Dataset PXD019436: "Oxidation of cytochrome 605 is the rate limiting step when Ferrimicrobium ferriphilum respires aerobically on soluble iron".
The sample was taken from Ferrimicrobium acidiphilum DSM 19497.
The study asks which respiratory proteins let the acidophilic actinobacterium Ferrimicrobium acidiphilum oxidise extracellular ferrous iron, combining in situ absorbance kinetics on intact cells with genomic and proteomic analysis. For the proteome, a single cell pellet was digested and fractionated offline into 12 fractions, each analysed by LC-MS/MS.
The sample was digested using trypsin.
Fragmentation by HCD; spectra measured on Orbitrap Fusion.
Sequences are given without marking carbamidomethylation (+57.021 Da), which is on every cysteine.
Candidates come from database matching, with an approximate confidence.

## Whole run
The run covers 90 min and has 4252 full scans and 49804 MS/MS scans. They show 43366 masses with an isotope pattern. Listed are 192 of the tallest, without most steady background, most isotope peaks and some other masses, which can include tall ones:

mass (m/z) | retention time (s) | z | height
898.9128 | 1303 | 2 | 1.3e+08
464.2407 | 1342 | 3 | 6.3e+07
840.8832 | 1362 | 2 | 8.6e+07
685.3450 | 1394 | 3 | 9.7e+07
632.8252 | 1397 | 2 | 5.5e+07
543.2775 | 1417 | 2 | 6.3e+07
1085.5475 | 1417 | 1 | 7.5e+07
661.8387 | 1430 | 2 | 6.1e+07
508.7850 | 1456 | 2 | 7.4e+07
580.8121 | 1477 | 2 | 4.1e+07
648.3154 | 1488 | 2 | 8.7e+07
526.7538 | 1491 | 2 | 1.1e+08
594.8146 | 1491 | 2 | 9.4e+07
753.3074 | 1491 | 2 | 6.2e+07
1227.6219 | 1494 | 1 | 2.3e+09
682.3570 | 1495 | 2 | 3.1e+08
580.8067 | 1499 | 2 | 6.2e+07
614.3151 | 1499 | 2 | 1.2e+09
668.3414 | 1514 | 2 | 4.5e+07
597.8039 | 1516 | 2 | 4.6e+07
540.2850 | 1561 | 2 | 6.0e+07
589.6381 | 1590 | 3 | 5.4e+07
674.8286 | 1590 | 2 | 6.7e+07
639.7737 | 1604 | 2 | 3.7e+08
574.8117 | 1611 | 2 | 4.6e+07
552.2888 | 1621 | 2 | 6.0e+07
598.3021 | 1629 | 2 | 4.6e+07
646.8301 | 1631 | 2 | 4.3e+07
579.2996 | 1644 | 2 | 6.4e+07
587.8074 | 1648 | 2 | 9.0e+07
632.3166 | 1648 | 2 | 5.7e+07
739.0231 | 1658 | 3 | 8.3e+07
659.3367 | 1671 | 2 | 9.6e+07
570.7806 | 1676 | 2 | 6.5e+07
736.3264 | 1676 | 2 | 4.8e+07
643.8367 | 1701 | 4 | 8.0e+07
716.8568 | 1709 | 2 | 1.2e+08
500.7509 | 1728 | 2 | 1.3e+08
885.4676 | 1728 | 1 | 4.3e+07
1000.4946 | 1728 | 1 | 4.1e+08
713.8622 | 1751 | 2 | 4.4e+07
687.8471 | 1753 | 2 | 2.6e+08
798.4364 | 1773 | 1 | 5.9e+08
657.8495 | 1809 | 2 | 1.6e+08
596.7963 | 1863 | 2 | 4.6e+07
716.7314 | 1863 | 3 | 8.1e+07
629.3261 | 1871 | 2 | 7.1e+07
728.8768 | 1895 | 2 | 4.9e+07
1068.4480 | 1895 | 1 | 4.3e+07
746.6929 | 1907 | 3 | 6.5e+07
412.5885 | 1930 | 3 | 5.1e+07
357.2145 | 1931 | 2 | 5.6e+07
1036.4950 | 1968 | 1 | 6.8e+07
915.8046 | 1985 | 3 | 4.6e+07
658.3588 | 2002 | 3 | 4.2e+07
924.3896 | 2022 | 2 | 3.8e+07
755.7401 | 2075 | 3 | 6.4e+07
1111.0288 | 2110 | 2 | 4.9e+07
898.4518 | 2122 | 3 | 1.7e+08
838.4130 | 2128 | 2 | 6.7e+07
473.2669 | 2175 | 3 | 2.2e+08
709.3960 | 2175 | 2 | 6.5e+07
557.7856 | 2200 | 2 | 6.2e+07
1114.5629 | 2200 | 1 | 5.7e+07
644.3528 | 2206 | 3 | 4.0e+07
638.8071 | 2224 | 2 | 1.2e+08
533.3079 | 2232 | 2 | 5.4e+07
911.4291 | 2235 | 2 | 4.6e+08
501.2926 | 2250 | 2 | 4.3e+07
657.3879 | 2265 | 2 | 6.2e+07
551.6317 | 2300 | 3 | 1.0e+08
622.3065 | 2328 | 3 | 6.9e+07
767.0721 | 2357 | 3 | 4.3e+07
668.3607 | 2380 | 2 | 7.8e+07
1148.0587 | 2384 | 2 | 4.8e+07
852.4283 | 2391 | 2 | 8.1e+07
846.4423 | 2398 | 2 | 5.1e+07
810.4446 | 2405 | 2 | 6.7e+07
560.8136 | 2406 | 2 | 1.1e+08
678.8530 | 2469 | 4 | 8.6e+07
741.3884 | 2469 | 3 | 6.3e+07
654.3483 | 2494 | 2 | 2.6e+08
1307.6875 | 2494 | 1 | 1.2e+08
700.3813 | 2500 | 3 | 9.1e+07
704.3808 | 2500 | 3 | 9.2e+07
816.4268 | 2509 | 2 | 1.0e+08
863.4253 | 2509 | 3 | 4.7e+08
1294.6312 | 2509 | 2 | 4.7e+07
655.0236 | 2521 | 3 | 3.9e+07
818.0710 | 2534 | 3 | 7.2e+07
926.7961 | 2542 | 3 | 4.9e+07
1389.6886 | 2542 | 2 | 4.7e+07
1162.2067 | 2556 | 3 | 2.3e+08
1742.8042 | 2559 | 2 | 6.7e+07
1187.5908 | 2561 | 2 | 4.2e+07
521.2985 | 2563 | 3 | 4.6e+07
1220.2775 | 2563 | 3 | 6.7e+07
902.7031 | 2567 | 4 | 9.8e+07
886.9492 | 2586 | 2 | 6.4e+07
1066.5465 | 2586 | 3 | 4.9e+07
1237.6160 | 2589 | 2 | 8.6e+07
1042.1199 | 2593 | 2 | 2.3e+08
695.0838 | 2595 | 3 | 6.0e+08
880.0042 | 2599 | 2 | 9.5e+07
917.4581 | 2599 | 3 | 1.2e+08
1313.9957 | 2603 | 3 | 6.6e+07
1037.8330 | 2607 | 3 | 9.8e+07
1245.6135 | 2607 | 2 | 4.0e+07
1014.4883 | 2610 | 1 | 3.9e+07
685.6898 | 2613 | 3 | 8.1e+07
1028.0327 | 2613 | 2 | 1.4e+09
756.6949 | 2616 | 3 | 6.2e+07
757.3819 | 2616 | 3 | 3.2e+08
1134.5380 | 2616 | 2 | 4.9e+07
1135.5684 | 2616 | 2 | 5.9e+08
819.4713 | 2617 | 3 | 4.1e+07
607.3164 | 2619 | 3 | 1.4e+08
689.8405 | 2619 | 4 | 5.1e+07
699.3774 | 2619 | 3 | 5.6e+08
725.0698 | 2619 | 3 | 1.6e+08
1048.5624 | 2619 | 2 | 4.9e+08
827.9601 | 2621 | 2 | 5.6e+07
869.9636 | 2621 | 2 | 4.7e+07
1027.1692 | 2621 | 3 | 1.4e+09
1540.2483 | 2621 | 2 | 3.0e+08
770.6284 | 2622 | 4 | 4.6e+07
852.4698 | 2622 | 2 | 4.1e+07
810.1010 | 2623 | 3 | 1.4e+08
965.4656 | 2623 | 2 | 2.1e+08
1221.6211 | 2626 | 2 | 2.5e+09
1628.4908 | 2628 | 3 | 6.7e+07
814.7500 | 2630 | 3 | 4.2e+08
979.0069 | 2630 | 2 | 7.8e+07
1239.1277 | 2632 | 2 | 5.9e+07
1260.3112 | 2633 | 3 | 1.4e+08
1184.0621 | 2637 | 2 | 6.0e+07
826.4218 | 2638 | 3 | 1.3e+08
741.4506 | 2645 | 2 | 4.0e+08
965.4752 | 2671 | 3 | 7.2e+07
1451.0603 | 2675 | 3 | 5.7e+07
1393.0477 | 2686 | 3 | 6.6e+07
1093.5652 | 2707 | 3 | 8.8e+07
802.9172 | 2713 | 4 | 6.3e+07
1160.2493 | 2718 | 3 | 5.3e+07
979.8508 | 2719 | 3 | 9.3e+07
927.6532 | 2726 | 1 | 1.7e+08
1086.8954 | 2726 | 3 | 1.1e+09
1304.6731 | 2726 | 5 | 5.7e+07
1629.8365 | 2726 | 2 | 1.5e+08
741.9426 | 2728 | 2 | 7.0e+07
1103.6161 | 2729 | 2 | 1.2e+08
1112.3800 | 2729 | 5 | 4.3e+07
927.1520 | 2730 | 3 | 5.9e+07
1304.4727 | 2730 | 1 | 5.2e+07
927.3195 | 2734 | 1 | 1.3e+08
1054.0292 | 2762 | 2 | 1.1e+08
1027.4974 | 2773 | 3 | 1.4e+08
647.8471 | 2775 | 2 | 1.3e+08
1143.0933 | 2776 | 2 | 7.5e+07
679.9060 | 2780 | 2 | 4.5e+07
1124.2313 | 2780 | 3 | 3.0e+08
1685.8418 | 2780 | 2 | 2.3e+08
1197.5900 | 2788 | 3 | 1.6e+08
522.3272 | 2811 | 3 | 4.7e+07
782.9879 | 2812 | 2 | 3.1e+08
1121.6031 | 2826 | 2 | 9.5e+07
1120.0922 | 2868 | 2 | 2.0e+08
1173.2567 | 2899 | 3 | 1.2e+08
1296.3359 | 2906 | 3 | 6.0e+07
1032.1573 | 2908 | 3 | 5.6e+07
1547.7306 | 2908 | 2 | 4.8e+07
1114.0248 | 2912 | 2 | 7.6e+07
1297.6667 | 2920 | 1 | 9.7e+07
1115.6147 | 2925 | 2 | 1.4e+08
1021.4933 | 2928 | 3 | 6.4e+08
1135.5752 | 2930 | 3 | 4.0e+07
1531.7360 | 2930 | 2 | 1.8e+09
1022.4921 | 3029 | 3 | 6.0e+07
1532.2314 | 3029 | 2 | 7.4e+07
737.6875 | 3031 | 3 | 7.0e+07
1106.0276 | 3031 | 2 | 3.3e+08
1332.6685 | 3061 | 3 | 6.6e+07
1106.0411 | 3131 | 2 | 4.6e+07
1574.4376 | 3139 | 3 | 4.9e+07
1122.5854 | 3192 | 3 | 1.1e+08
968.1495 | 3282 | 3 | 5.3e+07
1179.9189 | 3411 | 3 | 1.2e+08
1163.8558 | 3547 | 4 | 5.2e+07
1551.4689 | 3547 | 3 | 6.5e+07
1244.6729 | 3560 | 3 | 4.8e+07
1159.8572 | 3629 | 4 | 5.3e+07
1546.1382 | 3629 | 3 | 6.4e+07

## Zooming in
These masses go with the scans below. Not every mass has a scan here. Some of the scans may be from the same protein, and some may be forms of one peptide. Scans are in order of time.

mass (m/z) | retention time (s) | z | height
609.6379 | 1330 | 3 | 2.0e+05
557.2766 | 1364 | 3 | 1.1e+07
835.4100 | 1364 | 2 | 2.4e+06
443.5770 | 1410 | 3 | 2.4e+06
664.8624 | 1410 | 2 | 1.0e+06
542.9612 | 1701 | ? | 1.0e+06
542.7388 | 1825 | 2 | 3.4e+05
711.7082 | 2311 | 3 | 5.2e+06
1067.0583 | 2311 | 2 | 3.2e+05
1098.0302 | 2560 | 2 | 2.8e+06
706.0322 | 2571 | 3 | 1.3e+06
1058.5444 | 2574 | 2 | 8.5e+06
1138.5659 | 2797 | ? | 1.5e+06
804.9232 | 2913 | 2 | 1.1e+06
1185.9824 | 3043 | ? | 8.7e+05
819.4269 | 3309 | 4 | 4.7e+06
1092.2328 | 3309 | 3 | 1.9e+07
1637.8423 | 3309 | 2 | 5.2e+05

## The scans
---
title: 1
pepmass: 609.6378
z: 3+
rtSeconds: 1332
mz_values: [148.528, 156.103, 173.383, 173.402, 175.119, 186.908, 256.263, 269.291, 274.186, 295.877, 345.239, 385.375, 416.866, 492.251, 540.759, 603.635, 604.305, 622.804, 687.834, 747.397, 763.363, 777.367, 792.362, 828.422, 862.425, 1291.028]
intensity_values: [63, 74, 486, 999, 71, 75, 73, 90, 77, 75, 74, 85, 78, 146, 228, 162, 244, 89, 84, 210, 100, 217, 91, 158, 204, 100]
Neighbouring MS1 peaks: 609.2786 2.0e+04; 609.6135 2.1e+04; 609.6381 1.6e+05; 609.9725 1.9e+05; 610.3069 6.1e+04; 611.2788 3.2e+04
Peak annotations: y_1 +R at 175.119, y_2 +V at 274.186, y_7 at 747.397, y_8 +N[Deamidated] at 862.425, b_8 at 828.422, b_10++ +HN[Deamidated] at 540.759, b_15++ at 777.367, p-H2O+++ at 603.635
Putative peptide: RALEEAASHN[Deamidated]SSIGEVR
Confidence: 0.90
Protein: alanine--glyoxylate transaminase (davT2, A0A0D8FY66)

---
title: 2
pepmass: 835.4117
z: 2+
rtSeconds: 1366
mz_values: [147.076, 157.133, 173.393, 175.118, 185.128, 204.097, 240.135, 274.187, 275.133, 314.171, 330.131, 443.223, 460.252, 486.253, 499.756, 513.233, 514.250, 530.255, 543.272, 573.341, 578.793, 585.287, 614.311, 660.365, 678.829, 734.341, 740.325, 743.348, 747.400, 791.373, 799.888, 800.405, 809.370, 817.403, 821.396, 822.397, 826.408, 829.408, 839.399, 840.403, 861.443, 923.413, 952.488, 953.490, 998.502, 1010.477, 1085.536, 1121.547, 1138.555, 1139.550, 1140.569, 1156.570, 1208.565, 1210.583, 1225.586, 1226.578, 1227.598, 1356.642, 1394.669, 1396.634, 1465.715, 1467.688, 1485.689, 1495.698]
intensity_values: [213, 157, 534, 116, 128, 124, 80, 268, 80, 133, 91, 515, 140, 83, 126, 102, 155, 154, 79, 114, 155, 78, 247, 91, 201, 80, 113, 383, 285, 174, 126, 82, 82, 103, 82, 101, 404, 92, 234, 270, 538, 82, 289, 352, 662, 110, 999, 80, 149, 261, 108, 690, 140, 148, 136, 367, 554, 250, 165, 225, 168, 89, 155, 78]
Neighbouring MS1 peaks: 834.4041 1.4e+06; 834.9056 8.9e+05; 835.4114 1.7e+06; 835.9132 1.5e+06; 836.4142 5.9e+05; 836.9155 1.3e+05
Compared with scan 1, the neutral mass is about 157.08 Da lighter. Recurring here: scan 1's y_1, y_2 and y_7.
Peak annotations: y_1 +R at 175.118, y_2 +V at 274.187, y_4 +GE at 460.252, y_5 +I at 573.341, y_6 +S at 660.365, y_7 +S at 747.400, y_8 +N at 861.443, y_9 +H at 998.502, y_9++ at 499.756, y_10 +S at 1085.536, y_10++ at 543.272, y_11 +A at 1156.570, y_11++ at 578.793, y_12 +A at 1227.598, y_12++ at 614.311, y_13 +E at 1356.642, y_13++ at 678.829, y_14 +E at 1485.689, y_14++ at 743.348, y_15++ +L at 799.888, b_2 +AL at 185.128, b_3 +E at 314.171, b_5 +EA at 514.250, b_6 +A at 585.287, b_8 +SH at 809.370, b_9 +N at 923.413, b_12 +SSI at 1210.583, b_14 +GE at 1396.634, b_15 +V at 1495.698, y_4-NH3 at 443.223, y_11-H2O at 1138.555, y_11-NH3 at 1139.550, y_14-H2O at 1467.688, y_14-H2O++ at 734.341, b_8-H2O at 791.373, a_2 at 157.133, a_5 at 486.253, p-H2O++ at 826.408, EEA internal at 330.131
Putative peptide: ALEEAASHNSSIGEVR
Confidence: 0.99
Protein: alanine--glyoxylate transaminase (davT2, A0A0D8FY66)

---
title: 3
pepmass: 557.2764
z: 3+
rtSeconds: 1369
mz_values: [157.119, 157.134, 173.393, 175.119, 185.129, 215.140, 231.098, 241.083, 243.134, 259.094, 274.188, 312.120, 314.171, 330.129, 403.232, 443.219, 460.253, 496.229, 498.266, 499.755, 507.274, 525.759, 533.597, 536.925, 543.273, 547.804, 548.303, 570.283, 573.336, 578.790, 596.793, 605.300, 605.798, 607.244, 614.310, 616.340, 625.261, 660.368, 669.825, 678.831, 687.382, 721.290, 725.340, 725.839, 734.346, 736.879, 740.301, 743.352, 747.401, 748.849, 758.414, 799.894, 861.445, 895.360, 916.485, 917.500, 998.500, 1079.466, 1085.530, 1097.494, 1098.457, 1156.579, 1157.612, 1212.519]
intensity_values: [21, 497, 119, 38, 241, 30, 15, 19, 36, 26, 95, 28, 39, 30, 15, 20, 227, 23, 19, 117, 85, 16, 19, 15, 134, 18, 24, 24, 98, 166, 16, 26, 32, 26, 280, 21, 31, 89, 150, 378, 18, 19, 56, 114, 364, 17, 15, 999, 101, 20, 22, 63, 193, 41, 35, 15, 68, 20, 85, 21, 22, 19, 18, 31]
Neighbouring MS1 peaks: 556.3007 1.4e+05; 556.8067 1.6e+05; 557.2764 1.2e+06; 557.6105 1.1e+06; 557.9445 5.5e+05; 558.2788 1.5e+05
Same neutral mass as scan 2, in a different charge state and at about the same time. Shared peaks include that scan's y_10, y_10++, y_11, y_11++, y_12++, y_13++, y_14++ and y_15++.
Peak annotations: y_1 +R at 175.119, y_2 +V at 274.188, y_3 +E at 403.232, y_4 +G at 460.253, y_5 +I at 573.336, y_6 +S at 660.368, y_7 +S at 747.401, y_8 +N at 861.445, y_9 +H at 998.500, y_9++ at 499.755, y_10 +S at 1085.530, y_10++ at 543.273, y_11 +A at 1156.579, y_11++ at 578.790, y_12++ +A at 614.310, y_13++ +E at 678.831, y_14++ +E at 743.352, y_15++ +L at 799.894, y_15+++ at 533.597, b_2 +AL at 185.129, b_3 +E at 314.171, b_4 +E at 443.219, b_11 at 1097.494, y_11-NH3++ at 570.283, y_12-H2O++ at 605.300, y_13-H2O++ at 669.825, y_14-H2O++ at 734.346, b_11-H2O at 1079.466, a_2 at 157.134, LE-CO internal at 215.140, EE-CO internal at 231.098, EE-H2O internal at 241.083, LE internal at 243.134, EE internal at 259.094, EEA-H2O internal at 312.120, EEA internal at 330.129, y_12-H2O++ isotope at 605.798
Putative peptide: ALEEAASHNSSIGEVR
Confidence: 0.99
Protein: alanine--glyoxylate transaminase (davT2, A0A0D8FY66)

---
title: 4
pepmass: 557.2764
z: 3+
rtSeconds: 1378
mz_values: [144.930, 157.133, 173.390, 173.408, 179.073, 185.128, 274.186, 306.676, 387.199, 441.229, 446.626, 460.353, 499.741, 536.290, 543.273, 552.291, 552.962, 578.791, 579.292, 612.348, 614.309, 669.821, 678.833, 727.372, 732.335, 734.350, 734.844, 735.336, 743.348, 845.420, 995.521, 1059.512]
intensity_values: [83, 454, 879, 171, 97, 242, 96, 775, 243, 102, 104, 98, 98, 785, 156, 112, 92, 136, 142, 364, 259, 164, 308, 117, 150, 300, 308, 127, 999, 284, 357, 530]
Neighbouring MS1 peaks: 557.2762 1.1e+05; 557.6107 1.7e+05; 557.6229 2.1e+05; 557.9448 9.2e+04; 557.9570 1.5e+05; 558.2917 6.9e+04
The same precursor as scan 3 and at about the same time. The peaks in common include scan 3's b_2, y_2, y_10++, y_11++, y_12++, y_13++ and y_14++.
Peak annotations: y_2 +VR at 274.186, y_10++ at 543.273, y_11++ +A at 578.791, y_12++ +A at 614.309, y_13++ +E at 678.833, y_14++ +E at 743.348, b_2 +AL at 185.128, y_13-H2O++ at 669.821, y_14-H2O++ at 734.350, y_14-NH3++ at 734.844, a_2 at 157.133, y_11++ isotope at 579.292
Putative peptide: ALEEAASHNSSIGEVR
Confidence: 0.90
Protein: alanine--glyoxylate transaminase (davT2, A0A0D8FY66)
Likely also present: RM[Oxidation]IEEGLVDPKPDR, 3+, precursor 557.62. Ions: y_3 at 387.199, y_5 at 612.348, y_6 at 727.372, b_6 at 732.335, b_7 at 845.420, b_9 at 1059.512

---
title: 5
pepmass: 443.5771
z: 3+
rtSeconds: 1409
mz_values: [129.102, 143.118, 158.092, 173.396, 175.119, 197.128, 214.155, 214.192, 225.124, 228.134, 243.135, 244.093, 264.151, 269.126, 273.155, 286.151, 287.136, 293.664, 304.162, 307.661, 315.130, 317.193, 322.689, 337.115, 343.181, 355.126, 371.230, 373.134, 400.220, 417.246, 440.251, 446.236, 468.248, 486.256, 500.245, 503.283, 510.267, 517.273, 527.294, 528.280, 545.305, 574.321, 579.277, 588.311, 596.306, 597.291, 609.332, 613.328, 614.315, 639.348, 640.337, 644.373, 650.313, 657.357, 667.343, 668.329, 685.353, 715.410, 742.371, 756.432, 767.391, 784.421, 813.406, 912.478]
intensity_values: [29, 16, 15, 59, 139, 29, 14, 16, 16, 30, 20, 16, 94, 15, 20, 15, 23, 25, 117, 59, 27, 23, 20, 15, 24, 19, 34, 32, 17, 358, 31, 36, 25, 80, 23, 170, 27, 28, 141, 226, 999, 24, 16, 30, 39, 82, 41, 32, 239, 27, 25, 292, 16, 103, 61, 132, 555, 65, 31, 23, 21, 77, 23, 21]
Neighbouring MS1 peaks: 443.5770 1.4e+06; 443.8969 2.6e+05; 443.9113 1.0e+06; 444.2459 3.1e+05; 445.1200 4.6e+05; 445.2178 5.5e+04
Peak annotations: y_1 +R at 175.119, y_2 +E at 304.162, y_3 +L at 417.246, y_4 +Q at 545.305, y_4++ at 273.155, y_5 +V at 644.373, y_5++ at 322.689, y_6 +A at 715.410, b_3 +KIE at 371.230, b_4 +D at 486.256, b_5 +Q at 614.315, b_5++ at 307.661, b_6 +A at 685.353, b_6++ at 343.181, b_7 +V at 784.421, b_8 +Q at 912.478, y_1-NH3 at 158.092, y_2-H2O at 286.151, y_2-NH3 at 287.136, y_3-NH3 at 400.220, y_4-H2O at 527.294, y_4-NH3 at 528.280, y_4-H2O++ at 264.151, b_4-H2O at 468.248, b_5-H2O at 596.306, b_5-NH3 at 597.291, b_6-H2O at 667.343, b_6-NH3 at 668.329, b_7-NH3 at 767.391, a_2 at 214.192, a_6 at 657.357, IE-H2O internal at 225.124, VQ internal at 228.134, IE internal at 243.135, DQ internal at 244.093, DQA internal at 315.130, EDQ-H2O internal at 355.126, EDQ internal at 373.134
Putative peptide: KIEDQAVQLER
Confidence: 0.99
Protein: Uncharacterized protein (FEAC_06660, A0A0D8FYN0)

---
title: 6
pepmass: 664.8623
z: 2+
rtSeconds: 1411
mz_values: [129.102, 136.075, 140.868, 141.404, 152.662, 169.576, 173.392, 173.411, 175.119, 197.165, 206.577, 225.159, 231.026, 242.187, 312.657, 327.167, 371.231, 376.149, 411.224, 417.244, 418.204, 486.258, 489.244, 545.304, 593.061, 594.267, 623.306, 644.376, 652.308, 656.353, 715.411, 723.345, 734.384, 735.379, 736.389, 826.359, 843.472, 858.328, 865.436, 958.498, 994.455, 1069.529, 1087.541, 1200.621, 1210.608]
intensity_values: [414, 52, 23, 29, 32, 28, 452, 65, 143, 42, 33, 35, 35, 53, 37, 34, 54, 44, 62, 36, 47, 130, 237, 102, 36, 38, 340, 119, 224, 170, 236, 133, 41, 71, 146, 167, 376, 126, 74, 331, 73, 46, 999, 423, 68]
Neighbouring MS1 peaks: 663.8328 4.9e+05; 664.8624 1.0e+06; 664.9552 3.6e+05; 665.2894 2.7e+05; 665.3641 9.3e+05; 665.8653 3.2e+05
Same neutral mass as scan 5, in a different charge state and at about the same time. Recurring here: scan 5's b_3, b_4, y_1, y_3, y_4, y_5 and y_6.
Peak annotations: y_1 +R at 175.119, y_3 +LE at 417.244, y_4 +Q at 545.304, y_5 +V at 644.376, y_6 +A at 715.411, y_7 +Q at 843.472, y_8 +D at 958.498, y_9 +E at 1087.541, y_10 +I at 1200.621, b_2 +KI at 242.187, b_3 +E at 371.231, b_4 +D at 486.258, y_9-H2O at 1069.529, b_2-NH3 at 225.159, p-NH3++ at 656.353
Putative peptide: KIEDQAVQLER
Confidence: 0.99
Protein: Uncharacterized protein (FEAC_06660, A0A0D8FYN0)

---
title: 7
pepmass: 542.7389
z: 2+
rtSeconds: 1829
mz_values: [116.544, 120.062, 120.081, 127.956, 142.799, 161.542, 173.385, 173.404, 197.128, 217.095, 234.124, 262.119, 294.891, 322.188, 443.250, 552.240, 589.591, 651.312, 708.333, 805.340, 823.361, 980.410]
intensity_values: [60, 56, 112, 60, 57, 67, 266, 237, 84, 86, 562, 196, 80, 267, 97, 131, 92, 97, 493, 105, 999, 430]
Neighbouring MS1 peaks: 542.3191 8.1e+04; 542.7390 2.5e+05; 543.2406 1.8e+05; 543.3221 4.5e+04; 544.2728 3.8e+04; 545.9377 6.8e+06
Peak annotations: y_2 +FR at 322.188, y_4 +DD at 552.240, y_5 +V at 651.312, y_6 +G at 708.333, y_7 +D at 823.361, b_2 +NF at 262.119, a_2 at 234.124, immonium F at 120.081
Putative peptide: NFDGVDDFR
Confidence: 0.99
Protein: Transcriptional repressor NrdR (nrdR, A0A0D8FWR1)

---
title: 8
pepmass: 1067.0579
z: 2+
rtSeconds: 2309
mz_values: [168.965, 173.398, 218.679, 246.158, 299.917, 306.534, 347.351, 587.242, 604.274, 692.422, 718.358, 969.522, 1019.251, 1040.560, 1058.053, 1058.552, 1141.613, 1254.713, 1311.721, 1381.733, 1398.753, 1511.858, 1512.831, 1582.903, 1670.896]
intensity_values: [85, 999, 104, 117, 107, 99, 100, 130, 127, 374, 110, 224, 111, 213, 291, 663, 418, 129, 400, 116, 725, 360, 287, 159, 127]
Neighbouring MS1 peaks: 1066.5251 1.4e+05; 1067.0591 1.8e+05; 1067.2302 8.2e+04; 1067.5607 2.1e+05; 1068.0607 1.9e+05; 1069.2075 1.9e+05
Peak annotations: y_2 +AR at 246.158, y_6 at 692.422, y_8 +NY at 969.522, y_9 +A at 1040.560, y_10 +T at 1141.613, y_11 +L at 1254.713, y_12 +G at 1311.721, y_13 +S at 1398.753, y_14 +L at 1511.858, y_13-NH3 at 1381.733, b_6-H2O at 604.274, p-H2O++ at 1058.053, p-NH3++ at 1058.552
Putative peptide: QTFSSALSGLTANYPHLVAR
Confidence: 0.90
Protein: PBP domain-containing protein (FEAC_05050, A0A0D8FYS0)

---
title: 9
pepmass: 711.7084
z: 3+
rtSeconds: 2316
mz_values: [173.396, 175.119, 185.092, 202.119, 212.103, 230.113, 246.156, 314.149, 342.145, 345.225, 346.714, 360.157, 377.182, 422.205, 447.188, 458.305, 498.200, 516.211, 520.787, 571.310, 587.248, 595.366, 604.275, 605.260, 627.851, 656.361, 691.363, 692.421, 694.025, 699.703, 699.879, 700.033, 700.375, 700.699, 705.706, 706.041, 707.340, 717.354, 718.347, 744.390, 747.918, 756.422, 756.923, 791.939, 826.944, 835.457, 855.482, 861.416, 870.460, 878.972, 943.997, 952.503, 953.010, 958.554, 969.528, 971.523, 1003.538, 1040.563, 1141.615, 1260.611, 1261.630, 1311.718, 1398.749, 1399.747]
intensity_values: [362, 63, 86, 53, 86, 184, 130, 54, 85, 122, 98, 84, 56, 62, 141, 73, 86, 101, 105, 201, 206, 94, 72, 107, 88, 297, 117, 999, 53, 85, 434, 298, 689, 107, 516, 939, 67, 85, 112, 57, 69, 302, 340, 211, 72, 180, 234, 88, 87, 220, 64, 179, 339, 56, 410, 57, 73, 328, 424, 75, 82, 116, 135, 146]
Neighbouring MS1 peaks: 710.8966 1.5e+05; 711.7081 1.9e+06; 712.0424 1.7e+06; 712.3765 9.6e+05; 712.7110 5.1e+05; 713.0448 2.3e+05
The same neutral mass as scan 8, in a different charge state and at about the same time. The peaks in common include that scan's y_2, y_6, y_8, y_9, y_10, y_12 and y_13.
Peak annotations: y_1 +R at 175.119, y_2 +A at 246.156, y_3 +V at 345.225, y_4 +L at 458.305, y_5 +H at 595.366, y_6 +P at 692.421, y_6++ at 346.714, y_7 +Y at 855.482, y_8 +N at 969.528, y_9 +A at 1040.563, y_9++ at 520.787, y_10 +T at 1141.615, y_10++ at 571.310, y_11++ +L at 627.851, y_12 +G at 1311.718, y_12++ at 656.361, y_13 +S at 1398.749, y_13++ at 699.879, y_14++ +L at 756.422, y_15++ +A at 791.939, y_16++ +S at 835.457, y_17++ +S at 878.972, y_18++ +F at 952.503, b_2 +QT at 230.113, b_3 +F at 377.182, y_13-NH3++ at 691.363, y_16-NH3++ at 826.944, y_17-NH3++ at 870.460, y_18-NH3++ at 943.997, b_2-H2O at 212.103, b_3-NH3 at 360.157, b_4-NH3 at 447.188, b_6-H2O at 604.275, b_6-NH3 at 605.260, b_7-H2O at 717.354, b_7-NH3 at 718.347, b_9-H2O at 861.416, b_13-H2O at 1260.611, a_2 at 202.119, p-H2O+++ at 705.706, y_13++ isotope at 700.375, p-H2O+++ isotope at 706.041, y_14++ isotope at 756.923, y_18++ isotope at 953.010, y_13 isotope at 1399.747
Putative peptide: QTFSSALSGLTANYPHLVAR
Confidence: 0.99
Protein: PBP domain-containing protein (FEAC_05050, A0A0D8FYS0)

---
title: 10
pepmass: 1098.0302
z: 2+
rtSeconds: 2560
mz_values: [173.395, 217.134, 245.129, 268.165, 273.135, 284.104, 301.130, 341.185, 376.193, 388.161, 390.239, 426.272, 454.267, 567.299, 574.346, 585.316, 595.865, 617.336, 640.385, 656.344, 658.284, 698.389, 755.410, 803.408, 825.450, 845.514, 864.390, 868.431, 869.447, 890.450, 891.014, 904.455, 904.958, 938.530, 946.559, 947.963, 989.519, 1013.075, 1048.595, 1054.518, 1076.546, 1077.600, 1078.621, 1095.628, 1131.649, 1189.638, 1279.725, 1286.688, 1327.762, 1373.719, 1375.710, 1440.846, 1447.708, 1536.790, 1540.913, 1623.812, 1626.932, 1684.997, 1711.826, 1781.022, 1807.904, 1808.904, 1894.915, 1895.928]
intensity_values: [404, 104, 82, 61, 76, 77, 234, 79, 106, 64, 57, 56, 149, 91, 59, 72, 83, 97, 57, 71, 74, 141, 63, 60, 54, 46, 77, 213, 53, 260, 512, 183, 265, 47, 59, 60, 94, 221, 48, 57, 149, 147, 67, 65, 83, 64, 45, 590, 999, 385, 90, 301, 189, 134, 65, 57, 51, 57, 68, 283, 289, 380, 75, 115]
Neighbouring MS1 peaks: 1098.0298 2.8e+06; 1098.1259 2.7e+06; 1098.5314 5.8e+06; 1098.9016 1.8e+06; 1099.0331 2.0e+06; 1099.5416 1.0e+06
Peak annotations: y_4 at 376.193, y_6 +LQ at 617.336, y_7 +W at 803.408, y_8 +S at 890.450, y_9 +V at 989.519, y_10 +S at 1076.546, y_11 +L at 1189.638, y_12 +P at 1286.688, y_13 +S at 1373.719, y_14 +Y at 1536.790, y_15 +S at 1623.812, y_17 +PS at 1807.904, y_17++ at 904.455, y_18 +S at 1894.915, y_18++ at 947.963, b_2 +NW at 301.130, b_3 +S at 388.161, y_2-NH3 at 245.129, b_2-NH3 at 284.104, a_2 at 273.135, y_17++ isotope at 904.958, y_17 isotope at 1808.904, y_18 isotope at 1895.928
Putative peptide: NWSPSSYSPLSVSWLQGGSR
Confidence: 0.99
Protein: alanine--glyoxylate transaminase (davT2, A0A0D8FY66)

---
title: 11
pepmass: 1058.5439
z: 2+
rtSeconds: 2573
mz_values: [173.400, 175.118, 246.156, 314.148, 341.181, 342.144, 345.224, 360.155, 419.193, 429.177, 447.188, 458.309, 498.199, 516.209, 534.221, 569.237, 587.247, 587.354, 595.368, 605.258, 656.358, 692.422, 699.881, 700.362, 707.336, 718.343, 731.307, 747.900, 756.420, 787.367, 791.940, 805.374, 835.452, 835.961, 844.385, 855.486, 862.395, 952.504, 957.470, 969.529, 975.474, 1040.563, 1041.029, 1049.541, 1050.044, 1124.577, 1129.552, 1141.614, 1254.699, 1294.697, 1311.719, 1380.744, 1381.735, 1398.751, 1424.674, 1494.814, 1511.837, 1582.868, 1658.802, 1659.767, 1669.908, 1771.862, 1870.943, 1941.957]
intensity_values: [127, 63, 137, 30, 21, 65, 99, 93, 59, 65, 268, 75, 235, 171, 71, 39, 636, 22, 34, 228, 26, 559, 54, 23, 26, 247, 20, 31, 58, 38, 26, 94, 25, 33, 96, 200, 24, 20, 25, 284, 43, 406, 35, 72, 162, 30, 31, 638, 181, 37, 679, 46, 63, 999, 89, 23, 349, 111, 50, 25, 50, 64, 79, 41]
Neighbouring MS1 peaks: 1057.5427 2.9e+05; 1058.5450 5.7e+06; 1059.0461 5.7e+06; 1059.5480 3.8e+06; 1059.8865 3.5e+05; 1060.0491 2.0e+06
Against scan 8, this peptide measures about 17.03 Da lighter. Recurring here: that scan's y_6, y_8, y_9, y_10, y_11, y_12, y_13 and y_14.
Peak annotations: y_1 +R at 175.118, y_2 +A at 246.156, y_3 +V at 345.224, y_4 +L at 458.309, y_5 +H at 595.368, y_6 +P at 692.422, y_7 +Y at 855.486, y_8 +N at 969.529, y_9 +A at 1040.563, y_10 +T at 1141.614, y_11 +L at 1254.699, y_12 +G at 1311.719, y_12++ at 656.358, y_13 +S at 1398.751, y_13++ at 699.881, y_14 +L at 1511.837, y_14++ at 756.420, y_15 +A at 1582.868, y_15++ at 791.940, y_16 +S at 1669.908, y_16++ at 835.452, y_18++ +FS at 952.504, b_3 +[Gln->pyro-Glu]-QTF at 360.155, b_4 +S at 447.188, b_5 +S at 534.221, b_6 +A at 605.258, b_7 +L at 718.343, b_8 +S at 805.374, b_9 +G at 862.395, b_10 +L at 975.474, b_14 at 1424.674, b_17 +PHL at 1771.862, b_18 +V at 1870.943, b_19 +A at 1941.957, y_10-NH3 at 1124.577, y_12-NH3 at 1294.697, y_13-H2O at 1380.744, y_13-NH3 at 1381.735, y_14-NH3 at 1494.814, y_14-NH3++ at 747.900, b_3-H2O at 342.144, b_4-H2O at 429.177, b_5-H2O at 516.209, b_6-H2O at 587.247, b_8-H2O at 787.367, b_9-H2O at 844.385, b_10-H2O at 957.470, b_12-H2O at 1129.552, a_4 at 419.193, p-H2O++ at 1049.541, p-NH3++ at 1050.044, y_16++ isotope at 835.961
Putative peptide: [Gln->pyro-Glu]-QTFSSALSGLTANYPHLVAR
Confidence: 0.99
Protein: PBP domain-containing protein (FEAC_05050, A0A0D8FYS0)

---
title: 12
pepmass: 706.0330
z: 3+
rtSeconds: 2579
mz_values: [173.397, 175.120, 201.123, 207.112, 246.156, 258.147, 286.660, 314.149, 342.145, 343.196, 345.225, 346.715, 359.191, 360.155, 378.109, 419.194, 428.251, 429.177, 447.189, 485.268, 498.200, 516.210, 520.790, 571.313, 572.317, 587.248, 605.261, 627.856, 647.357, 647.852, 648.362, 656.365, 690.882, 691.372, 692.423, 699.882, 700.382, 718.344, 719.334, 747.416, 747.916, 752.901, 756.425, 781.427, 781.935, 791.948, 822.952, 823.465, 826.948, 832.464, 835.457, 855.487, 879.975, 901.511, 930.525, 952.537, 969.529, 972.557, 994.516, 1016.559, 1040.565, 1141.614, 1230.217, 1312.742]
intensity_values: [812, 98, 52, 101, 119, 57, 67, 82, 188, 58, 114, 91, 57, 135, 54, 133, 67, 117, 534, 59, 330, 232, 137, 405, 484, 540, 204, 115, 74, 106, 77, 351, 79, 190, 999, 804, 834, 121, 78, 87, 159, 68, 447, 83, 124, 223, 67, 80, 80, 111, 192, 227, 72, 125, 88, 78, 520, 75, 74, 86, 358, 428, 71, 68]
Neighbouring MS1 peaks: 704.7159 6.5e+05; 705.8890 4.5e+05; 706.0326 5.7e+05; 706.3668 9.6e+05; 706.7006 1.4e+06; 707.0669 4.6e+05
The same neutral mass as scan 11, in a different charge state and at about the same time. The peaks in common include scan 11's y_8, y_9, y_10, y_12++, y_13++, y_14++, y_15++ and y_16++.
Peak annotations: y_1 +R at 175.120, y_2 +A at 246.156, y_3 +V at 345.225, y_6 +PHL at 692.423, y_6++ at 346.715, y_7 +Y at 855.487, y_7++ at 428.251, y_8 +N at 969.529, y_8++ at 485.268, y_9 +A at 1040.565, y_9++ at 520.790, y_10 +T at 1141.614, y_10++ at 571.313, y_11++ +L at 627.856, y_12++ +G at 656.365, y_13++ +S at 699.882, y_14++ +L at 756.425, y_15++ +A at 791.948, y_16++ +S at 835.457, b_3 +[Gln->pyro-Glu]-QTF at 360.155, b_4 +S at 447.189, b_6 +SA at 605.261, b_7 +L at 718.344, y_12-H2O++ at 647.357, y_12-NH3++ at 647.852, y_13-H2O++ at 690.882, y_13-NH3++ at 691.372, y_14-H2O++ at 747.416, y_14-NH3++ at 747.916, y_16-NH3++ at 826.948, y_19-NH3++ at 994.516, b_3-H2O at 342.145, b_4-H2O at 429.177, b_5-H2O at 516.210, b_6-H2O at 587.248, a_4 at 419.194, LS internal at 201.123, LSG internal at 258.147, GLTA internal at 343.196, SSAL internal at 359.191, y_13++ isotope at 700.382
Putative peptide: [Gln->pyro-Glu]-QTFSSALSGLTANYPHLVAR
Confidence: 0.99
Protein: PBP domain-containing protein (FEAC_05050, A0A0D8FYS0)

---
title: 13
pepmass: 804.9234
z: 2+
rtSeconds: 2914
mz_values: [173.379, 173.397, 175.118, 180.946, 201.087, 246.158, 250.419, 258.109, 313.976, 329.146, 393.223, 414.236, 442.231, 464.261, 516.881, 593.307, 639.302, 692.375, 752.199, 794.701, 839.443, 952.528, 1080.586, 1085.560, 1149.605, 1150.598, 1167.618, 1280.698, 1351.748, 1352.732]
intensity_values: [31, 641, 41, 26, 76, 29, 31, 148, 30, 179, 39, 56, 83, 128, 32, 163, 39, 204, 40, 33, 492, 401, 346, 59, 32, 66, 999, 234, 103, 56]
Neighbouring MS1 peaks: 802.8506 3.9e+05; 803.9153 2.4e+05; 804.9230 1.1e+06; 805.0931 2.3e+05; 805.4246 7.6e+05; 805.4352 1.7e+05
Peak annotations: y_1 +R at 175.118, y_2 +A at 246.158, y_3 +F at 393.223, y_4 +A at 464.261, y_5 +E at 593.307, y_6 +V at 692.375, y_7 +F at 839.443, y_8 +L at 952.528, y_9 +Q at 1080.586, y_10 +S at 1167.618, y_11 +L at 1280.698, y_12 +A at 1351.748, b_3 +GAE at 258.109, b_4 +A at 329.146, b_5 +L at 442.231, y_10-H2O at 1149.605, y_10-NH3 at 1150.598, a_5 at 414.236, AE internal at 201.087
Putative peptide: GAEALSQLFVEAFAR
Confidence: 0.99
Protein: DinB superfamily protein (FEAC_23520, A0A0D8FRG7)

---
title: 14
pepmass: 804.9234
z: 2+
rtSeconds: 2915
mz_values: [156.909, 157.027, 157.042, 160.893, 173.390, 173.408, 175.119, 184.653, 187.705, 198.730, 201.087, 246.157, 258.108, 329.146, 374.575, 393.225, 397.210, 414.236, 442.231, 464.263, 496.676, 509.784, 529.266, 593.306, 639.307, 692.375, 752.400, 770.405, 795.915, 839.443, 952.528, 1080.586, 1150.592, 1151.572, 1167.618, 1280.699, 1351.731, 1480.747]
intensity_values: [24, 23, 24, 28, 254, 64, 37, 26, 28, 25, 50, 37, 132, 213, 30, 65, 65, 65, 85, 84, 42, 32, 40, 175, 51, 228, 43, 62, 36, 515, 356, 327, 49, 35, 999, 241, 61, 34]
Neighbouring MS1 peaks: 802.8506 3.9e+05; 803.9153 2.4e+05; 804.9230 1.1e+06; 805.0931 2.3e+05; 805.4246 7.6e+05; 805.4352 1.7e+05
Same precursor as scan 13 and at about the same time. Recurring here: scan 13's y_5, y_6, y_7, y_8, y_9, y_10, y_11 and y_12.
Peak annotations: y_1 +R at 175.119, y_2 +A at 246.157, y_3 +F at 393.225, y_4 +A at 464.263, y_5 +E at 593.306, y_6 +V at 692.375, y_7 +F at 839.443, y_8 +L at 952.528, y_9 +Q at 1080.586, y_10 +S at 1167.618, y_11 +L at 1280.699, y_12 +A at 1351.731, b_3 +GAE at 258.108, b_4 +A at 329.146, b_5 +L at 442.231, b_6 +S at 529.266, b_8 +QL at 770.405, y_10-NH3 at 1150.592, b_7-H2O at 639.307, b_8-H2O at 752.400, a_5 at 414.236, p-H2O++ at 795.915, AE internal at 201.087
Putative peptide: GAEALSQLFVEAFAR
Confidence: 0.99
Protein: DinB superfamily protein (FEAC_23520, A0A0D8FRG7)

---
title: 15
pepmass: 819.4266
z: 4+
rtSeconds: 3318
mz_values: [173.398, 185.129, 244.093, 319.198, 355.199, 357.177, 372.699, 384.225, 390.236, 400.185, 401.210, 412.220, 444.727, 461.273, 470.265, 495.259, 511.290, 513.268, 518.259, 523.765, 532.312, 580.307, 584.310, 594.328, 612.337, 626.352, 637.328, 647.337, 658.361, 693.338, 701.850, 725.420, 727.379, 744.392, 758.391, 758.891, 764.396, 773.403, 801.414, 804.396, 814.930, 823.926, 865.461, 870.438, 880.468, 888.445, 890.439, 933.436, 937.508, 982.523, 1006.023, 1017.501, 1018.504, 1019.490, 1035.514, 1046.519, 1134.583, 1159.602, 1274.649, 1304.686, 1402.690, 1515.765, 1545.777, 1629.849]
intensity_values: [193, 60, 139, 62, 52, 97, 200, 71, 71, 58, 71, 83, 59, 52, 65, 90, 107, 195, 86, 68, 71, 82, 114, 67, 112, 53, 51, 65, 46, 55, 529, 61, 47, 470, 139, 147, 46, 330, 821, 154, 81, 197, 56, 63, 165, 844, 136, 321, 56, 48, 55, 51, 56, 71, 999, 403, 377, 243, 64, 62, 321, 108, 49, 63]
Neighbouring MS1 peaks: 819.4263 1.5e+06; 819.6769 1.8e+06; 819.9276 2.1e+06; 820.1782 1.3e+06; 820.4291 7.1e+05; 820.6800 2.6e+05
Peak annotations: y_3 +TAK at 319.198, y_4 +A at 390.236, y_5 +A at 461.273, y_6 +A at 532.312, y_7 +D at 647.337, y_8 +P at 744.392, y_8++ at 372.699, y_9 +G at 801.414, y_9++ at 401.210, y_10 +S at 888.445, y_10++ at 444.727, y_11 +F at 1035.514, y_11++ at 518.259, y_12 +V at 1134.583, y_14 +GL at 1304.686, y_17++ +GPS at 773.403, y_18++ +T at 823.926, y_19++ +L at 880.468, b_2 +IA at 185.129, b_4 +AQ at 384.225, b_5 +E at 513.268, b_6 +A at 584.310, b_8 +GY at 804.396, b_9 +E at 933.436, b_10 +L at 1046.519, b_11 +L at 1159.602, b_13 +NE at 1402.690, b_14 +L at 1515.765, y_10-H2O at 870.438, y_11-H2O at 1017.501, y_17-H2O++ at 764.396, b_5-H2O at 495.259, p-H2O++++ at 814.930, NE internal at 244.093, PSGL internal at 355.199, LNE internal at 357.177, AAQE internal at 400.185, ELLN internal at 470.265, y_11-H2O isotope at 1018.504
Putative peptide: IAAQEAGYELLNELLTGPSGLVFSGPDAAATAK
Confidence: 0.99
Protein: Large ribosomal subunit protein uL10 (rplJ, A0A0D8FWM3)

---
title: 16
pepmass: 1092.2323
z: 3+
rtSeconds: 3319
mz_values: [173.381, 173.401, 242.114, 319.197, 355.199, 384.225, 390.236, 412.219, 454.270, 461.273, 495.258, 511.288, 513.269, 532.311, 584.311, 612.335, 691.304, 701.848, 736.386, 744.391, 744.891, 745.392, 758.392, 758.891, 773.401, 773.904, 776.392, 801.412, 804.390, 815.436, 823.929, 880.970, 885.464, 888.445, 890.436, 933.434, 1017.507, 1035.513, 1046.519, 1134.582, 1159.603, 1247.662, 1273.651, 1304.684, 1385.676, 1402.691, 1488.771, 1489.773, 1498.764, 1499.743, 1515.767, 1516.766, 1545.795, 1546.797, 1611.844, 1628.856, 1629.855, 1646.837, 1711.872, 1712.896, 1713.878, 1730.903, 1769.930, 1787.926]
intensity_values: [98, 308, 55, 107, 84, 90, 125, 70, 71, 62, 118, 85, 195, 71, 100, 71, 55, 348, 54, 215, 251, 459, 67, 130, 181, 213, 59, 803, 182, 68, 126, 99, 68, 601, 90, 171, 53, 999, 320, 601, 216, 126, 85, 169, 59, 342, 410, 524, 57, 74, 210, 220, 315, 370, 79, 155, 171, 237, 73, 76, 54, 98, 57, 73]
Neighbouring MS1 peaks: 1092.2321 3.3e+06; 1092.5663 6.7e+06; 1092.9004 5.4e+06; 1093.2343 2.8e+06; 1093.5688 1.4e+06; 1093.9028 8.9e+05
Same neutral mass as scan 15, in a different charge state and at about the same time. Recurring here: that scan's y_8, y_9, y_10, y_11, y_12, y_14, y_17++ and y_18++.
Peak annotations: y_3 +TAK at 319.197, y_4 +A at 390.236, y_5 +A at 461.273, y_6 +A at 532.311, y_8 +PD at 744.391, y_9 +G at 801.412, y_10 +S at 888.445, y_11 +F at 1035.513, y_12 +V at 1134.582, y_13 +L at 1247.662, y_14 +G at 1304.684, y_16 +PS at 1488.771, y_16++ at 744.891, y_17 +G at 1545.795, y_17++ at 773.401, y_18 +T at 1646.837, y_18++ at 823.929, b_4 at 384.225, b_5 +E at 513.269, b_6 +A at 584.311, b_8 +GY at 804.390, b_9 +E at 933.434, b_10 +L at 1046.519, b_11 +L at 1159.603, b_12 +N at 1273.651, b_13 +E at 1402.691, b_14 +L at 1515.767, b_15 +L at 1628.856, y_11-H2O at 1017.507, b_5-H2O at 495.258, b_15-NH3 at 1611.844, a_8 at 776.392, GPS internal at 242.114, PSGL internal at 355.199, PSGLV internal at 454.270, y_17++ isotope at 773.904, y_16 isotope at 1489.773, b_14 isotope at 1516.766, y_17 isotope at 1546.797, b_15 isotope at 1629.855
Putative peptide: IAAQEAGYELLNELLTGPSGLVFSGPDAAATAK
Confidence: 0.99
Protein: Large ribosomal subunit protein uL10 (rplJ, A0A0D8FWM3)

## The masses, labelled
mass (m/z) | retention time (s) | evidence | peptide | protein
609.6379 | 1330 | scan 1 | RALEEAASHN[Deamidated]SSIGEVR | davT2
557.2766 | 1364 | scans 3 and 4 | ALEEAASHNSSIGEVR | davT2
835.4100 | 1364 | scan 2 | ALEEAASHNSSIGEVR | davT2
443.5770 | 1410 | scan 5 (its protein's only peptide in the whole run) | KIEDQAVQLER | Uncharacterized protein (A0A0D8FYN0) (rests on one peptide)
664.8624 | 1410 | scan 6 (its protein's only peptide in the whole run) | KIEDQAVQLER | Uncharacterized protein (A0A0D8FYN0) (rests on one peptide)
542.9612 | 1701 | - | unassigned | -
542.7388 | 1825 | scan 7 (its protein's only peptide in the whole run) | NFDGVDDFR | nrdR (rests on one peptide)
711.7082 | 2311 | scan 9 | QTFSSALSGLTANYPHLVAR | PBP domain-containing protein (A0A0D8FYS0)
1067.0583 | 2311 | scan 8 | QTFSSALSGLTANYPHLVAR | PBP domain-containing protein (A0A0D8FYS0)
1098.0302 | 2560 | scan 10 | NWSPSSYSPLSVSWLQGGSR | davT2
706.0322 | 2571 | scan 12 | [Gln->pyro-Glu]-QTFSSALSGLTANYPHLVAR | PBP domain-containing protein (A0A0D8FYS0)
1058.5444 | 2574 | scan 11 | [Gln->pyro-Glu]-QTFSSALSGLTANYPHLVAR | PBP domain-containing protein (A0A0D8FYS0)
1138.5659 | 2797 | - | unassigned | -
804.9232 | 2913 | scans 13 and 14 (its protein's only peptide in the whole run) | GAEALSQLFVEAFAR | DinB superfamily protein (A0A0D8FRG7) (rests on one peptide)
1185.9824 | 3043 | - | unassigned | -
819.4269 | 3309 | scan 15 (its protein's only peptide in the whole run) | IAAQEAGYELLNELLTGPSGLVFSGPDAAATAK | rplJ (rests on one peptide)
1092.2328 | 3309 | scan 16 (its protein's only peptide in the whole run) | IAAQEAGYELLNELLTGPSGLVFSGPDAAATAK | rplJ (rests on one peptide)
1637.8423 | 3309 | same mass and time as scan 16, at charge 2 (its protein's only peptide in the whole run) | IAAQEAGYELLNELLTGPSGLVFSGPDAAATAK | rplJ (rests on one peptide)

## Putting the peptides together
- Scans 1, 2, 3, 4 and 10: 3 peptides of alanine--glyoxylate transaminase (davT2, A0A0D8FY66). These scans cover residues 151-170 and 336-352 of its 428 residues.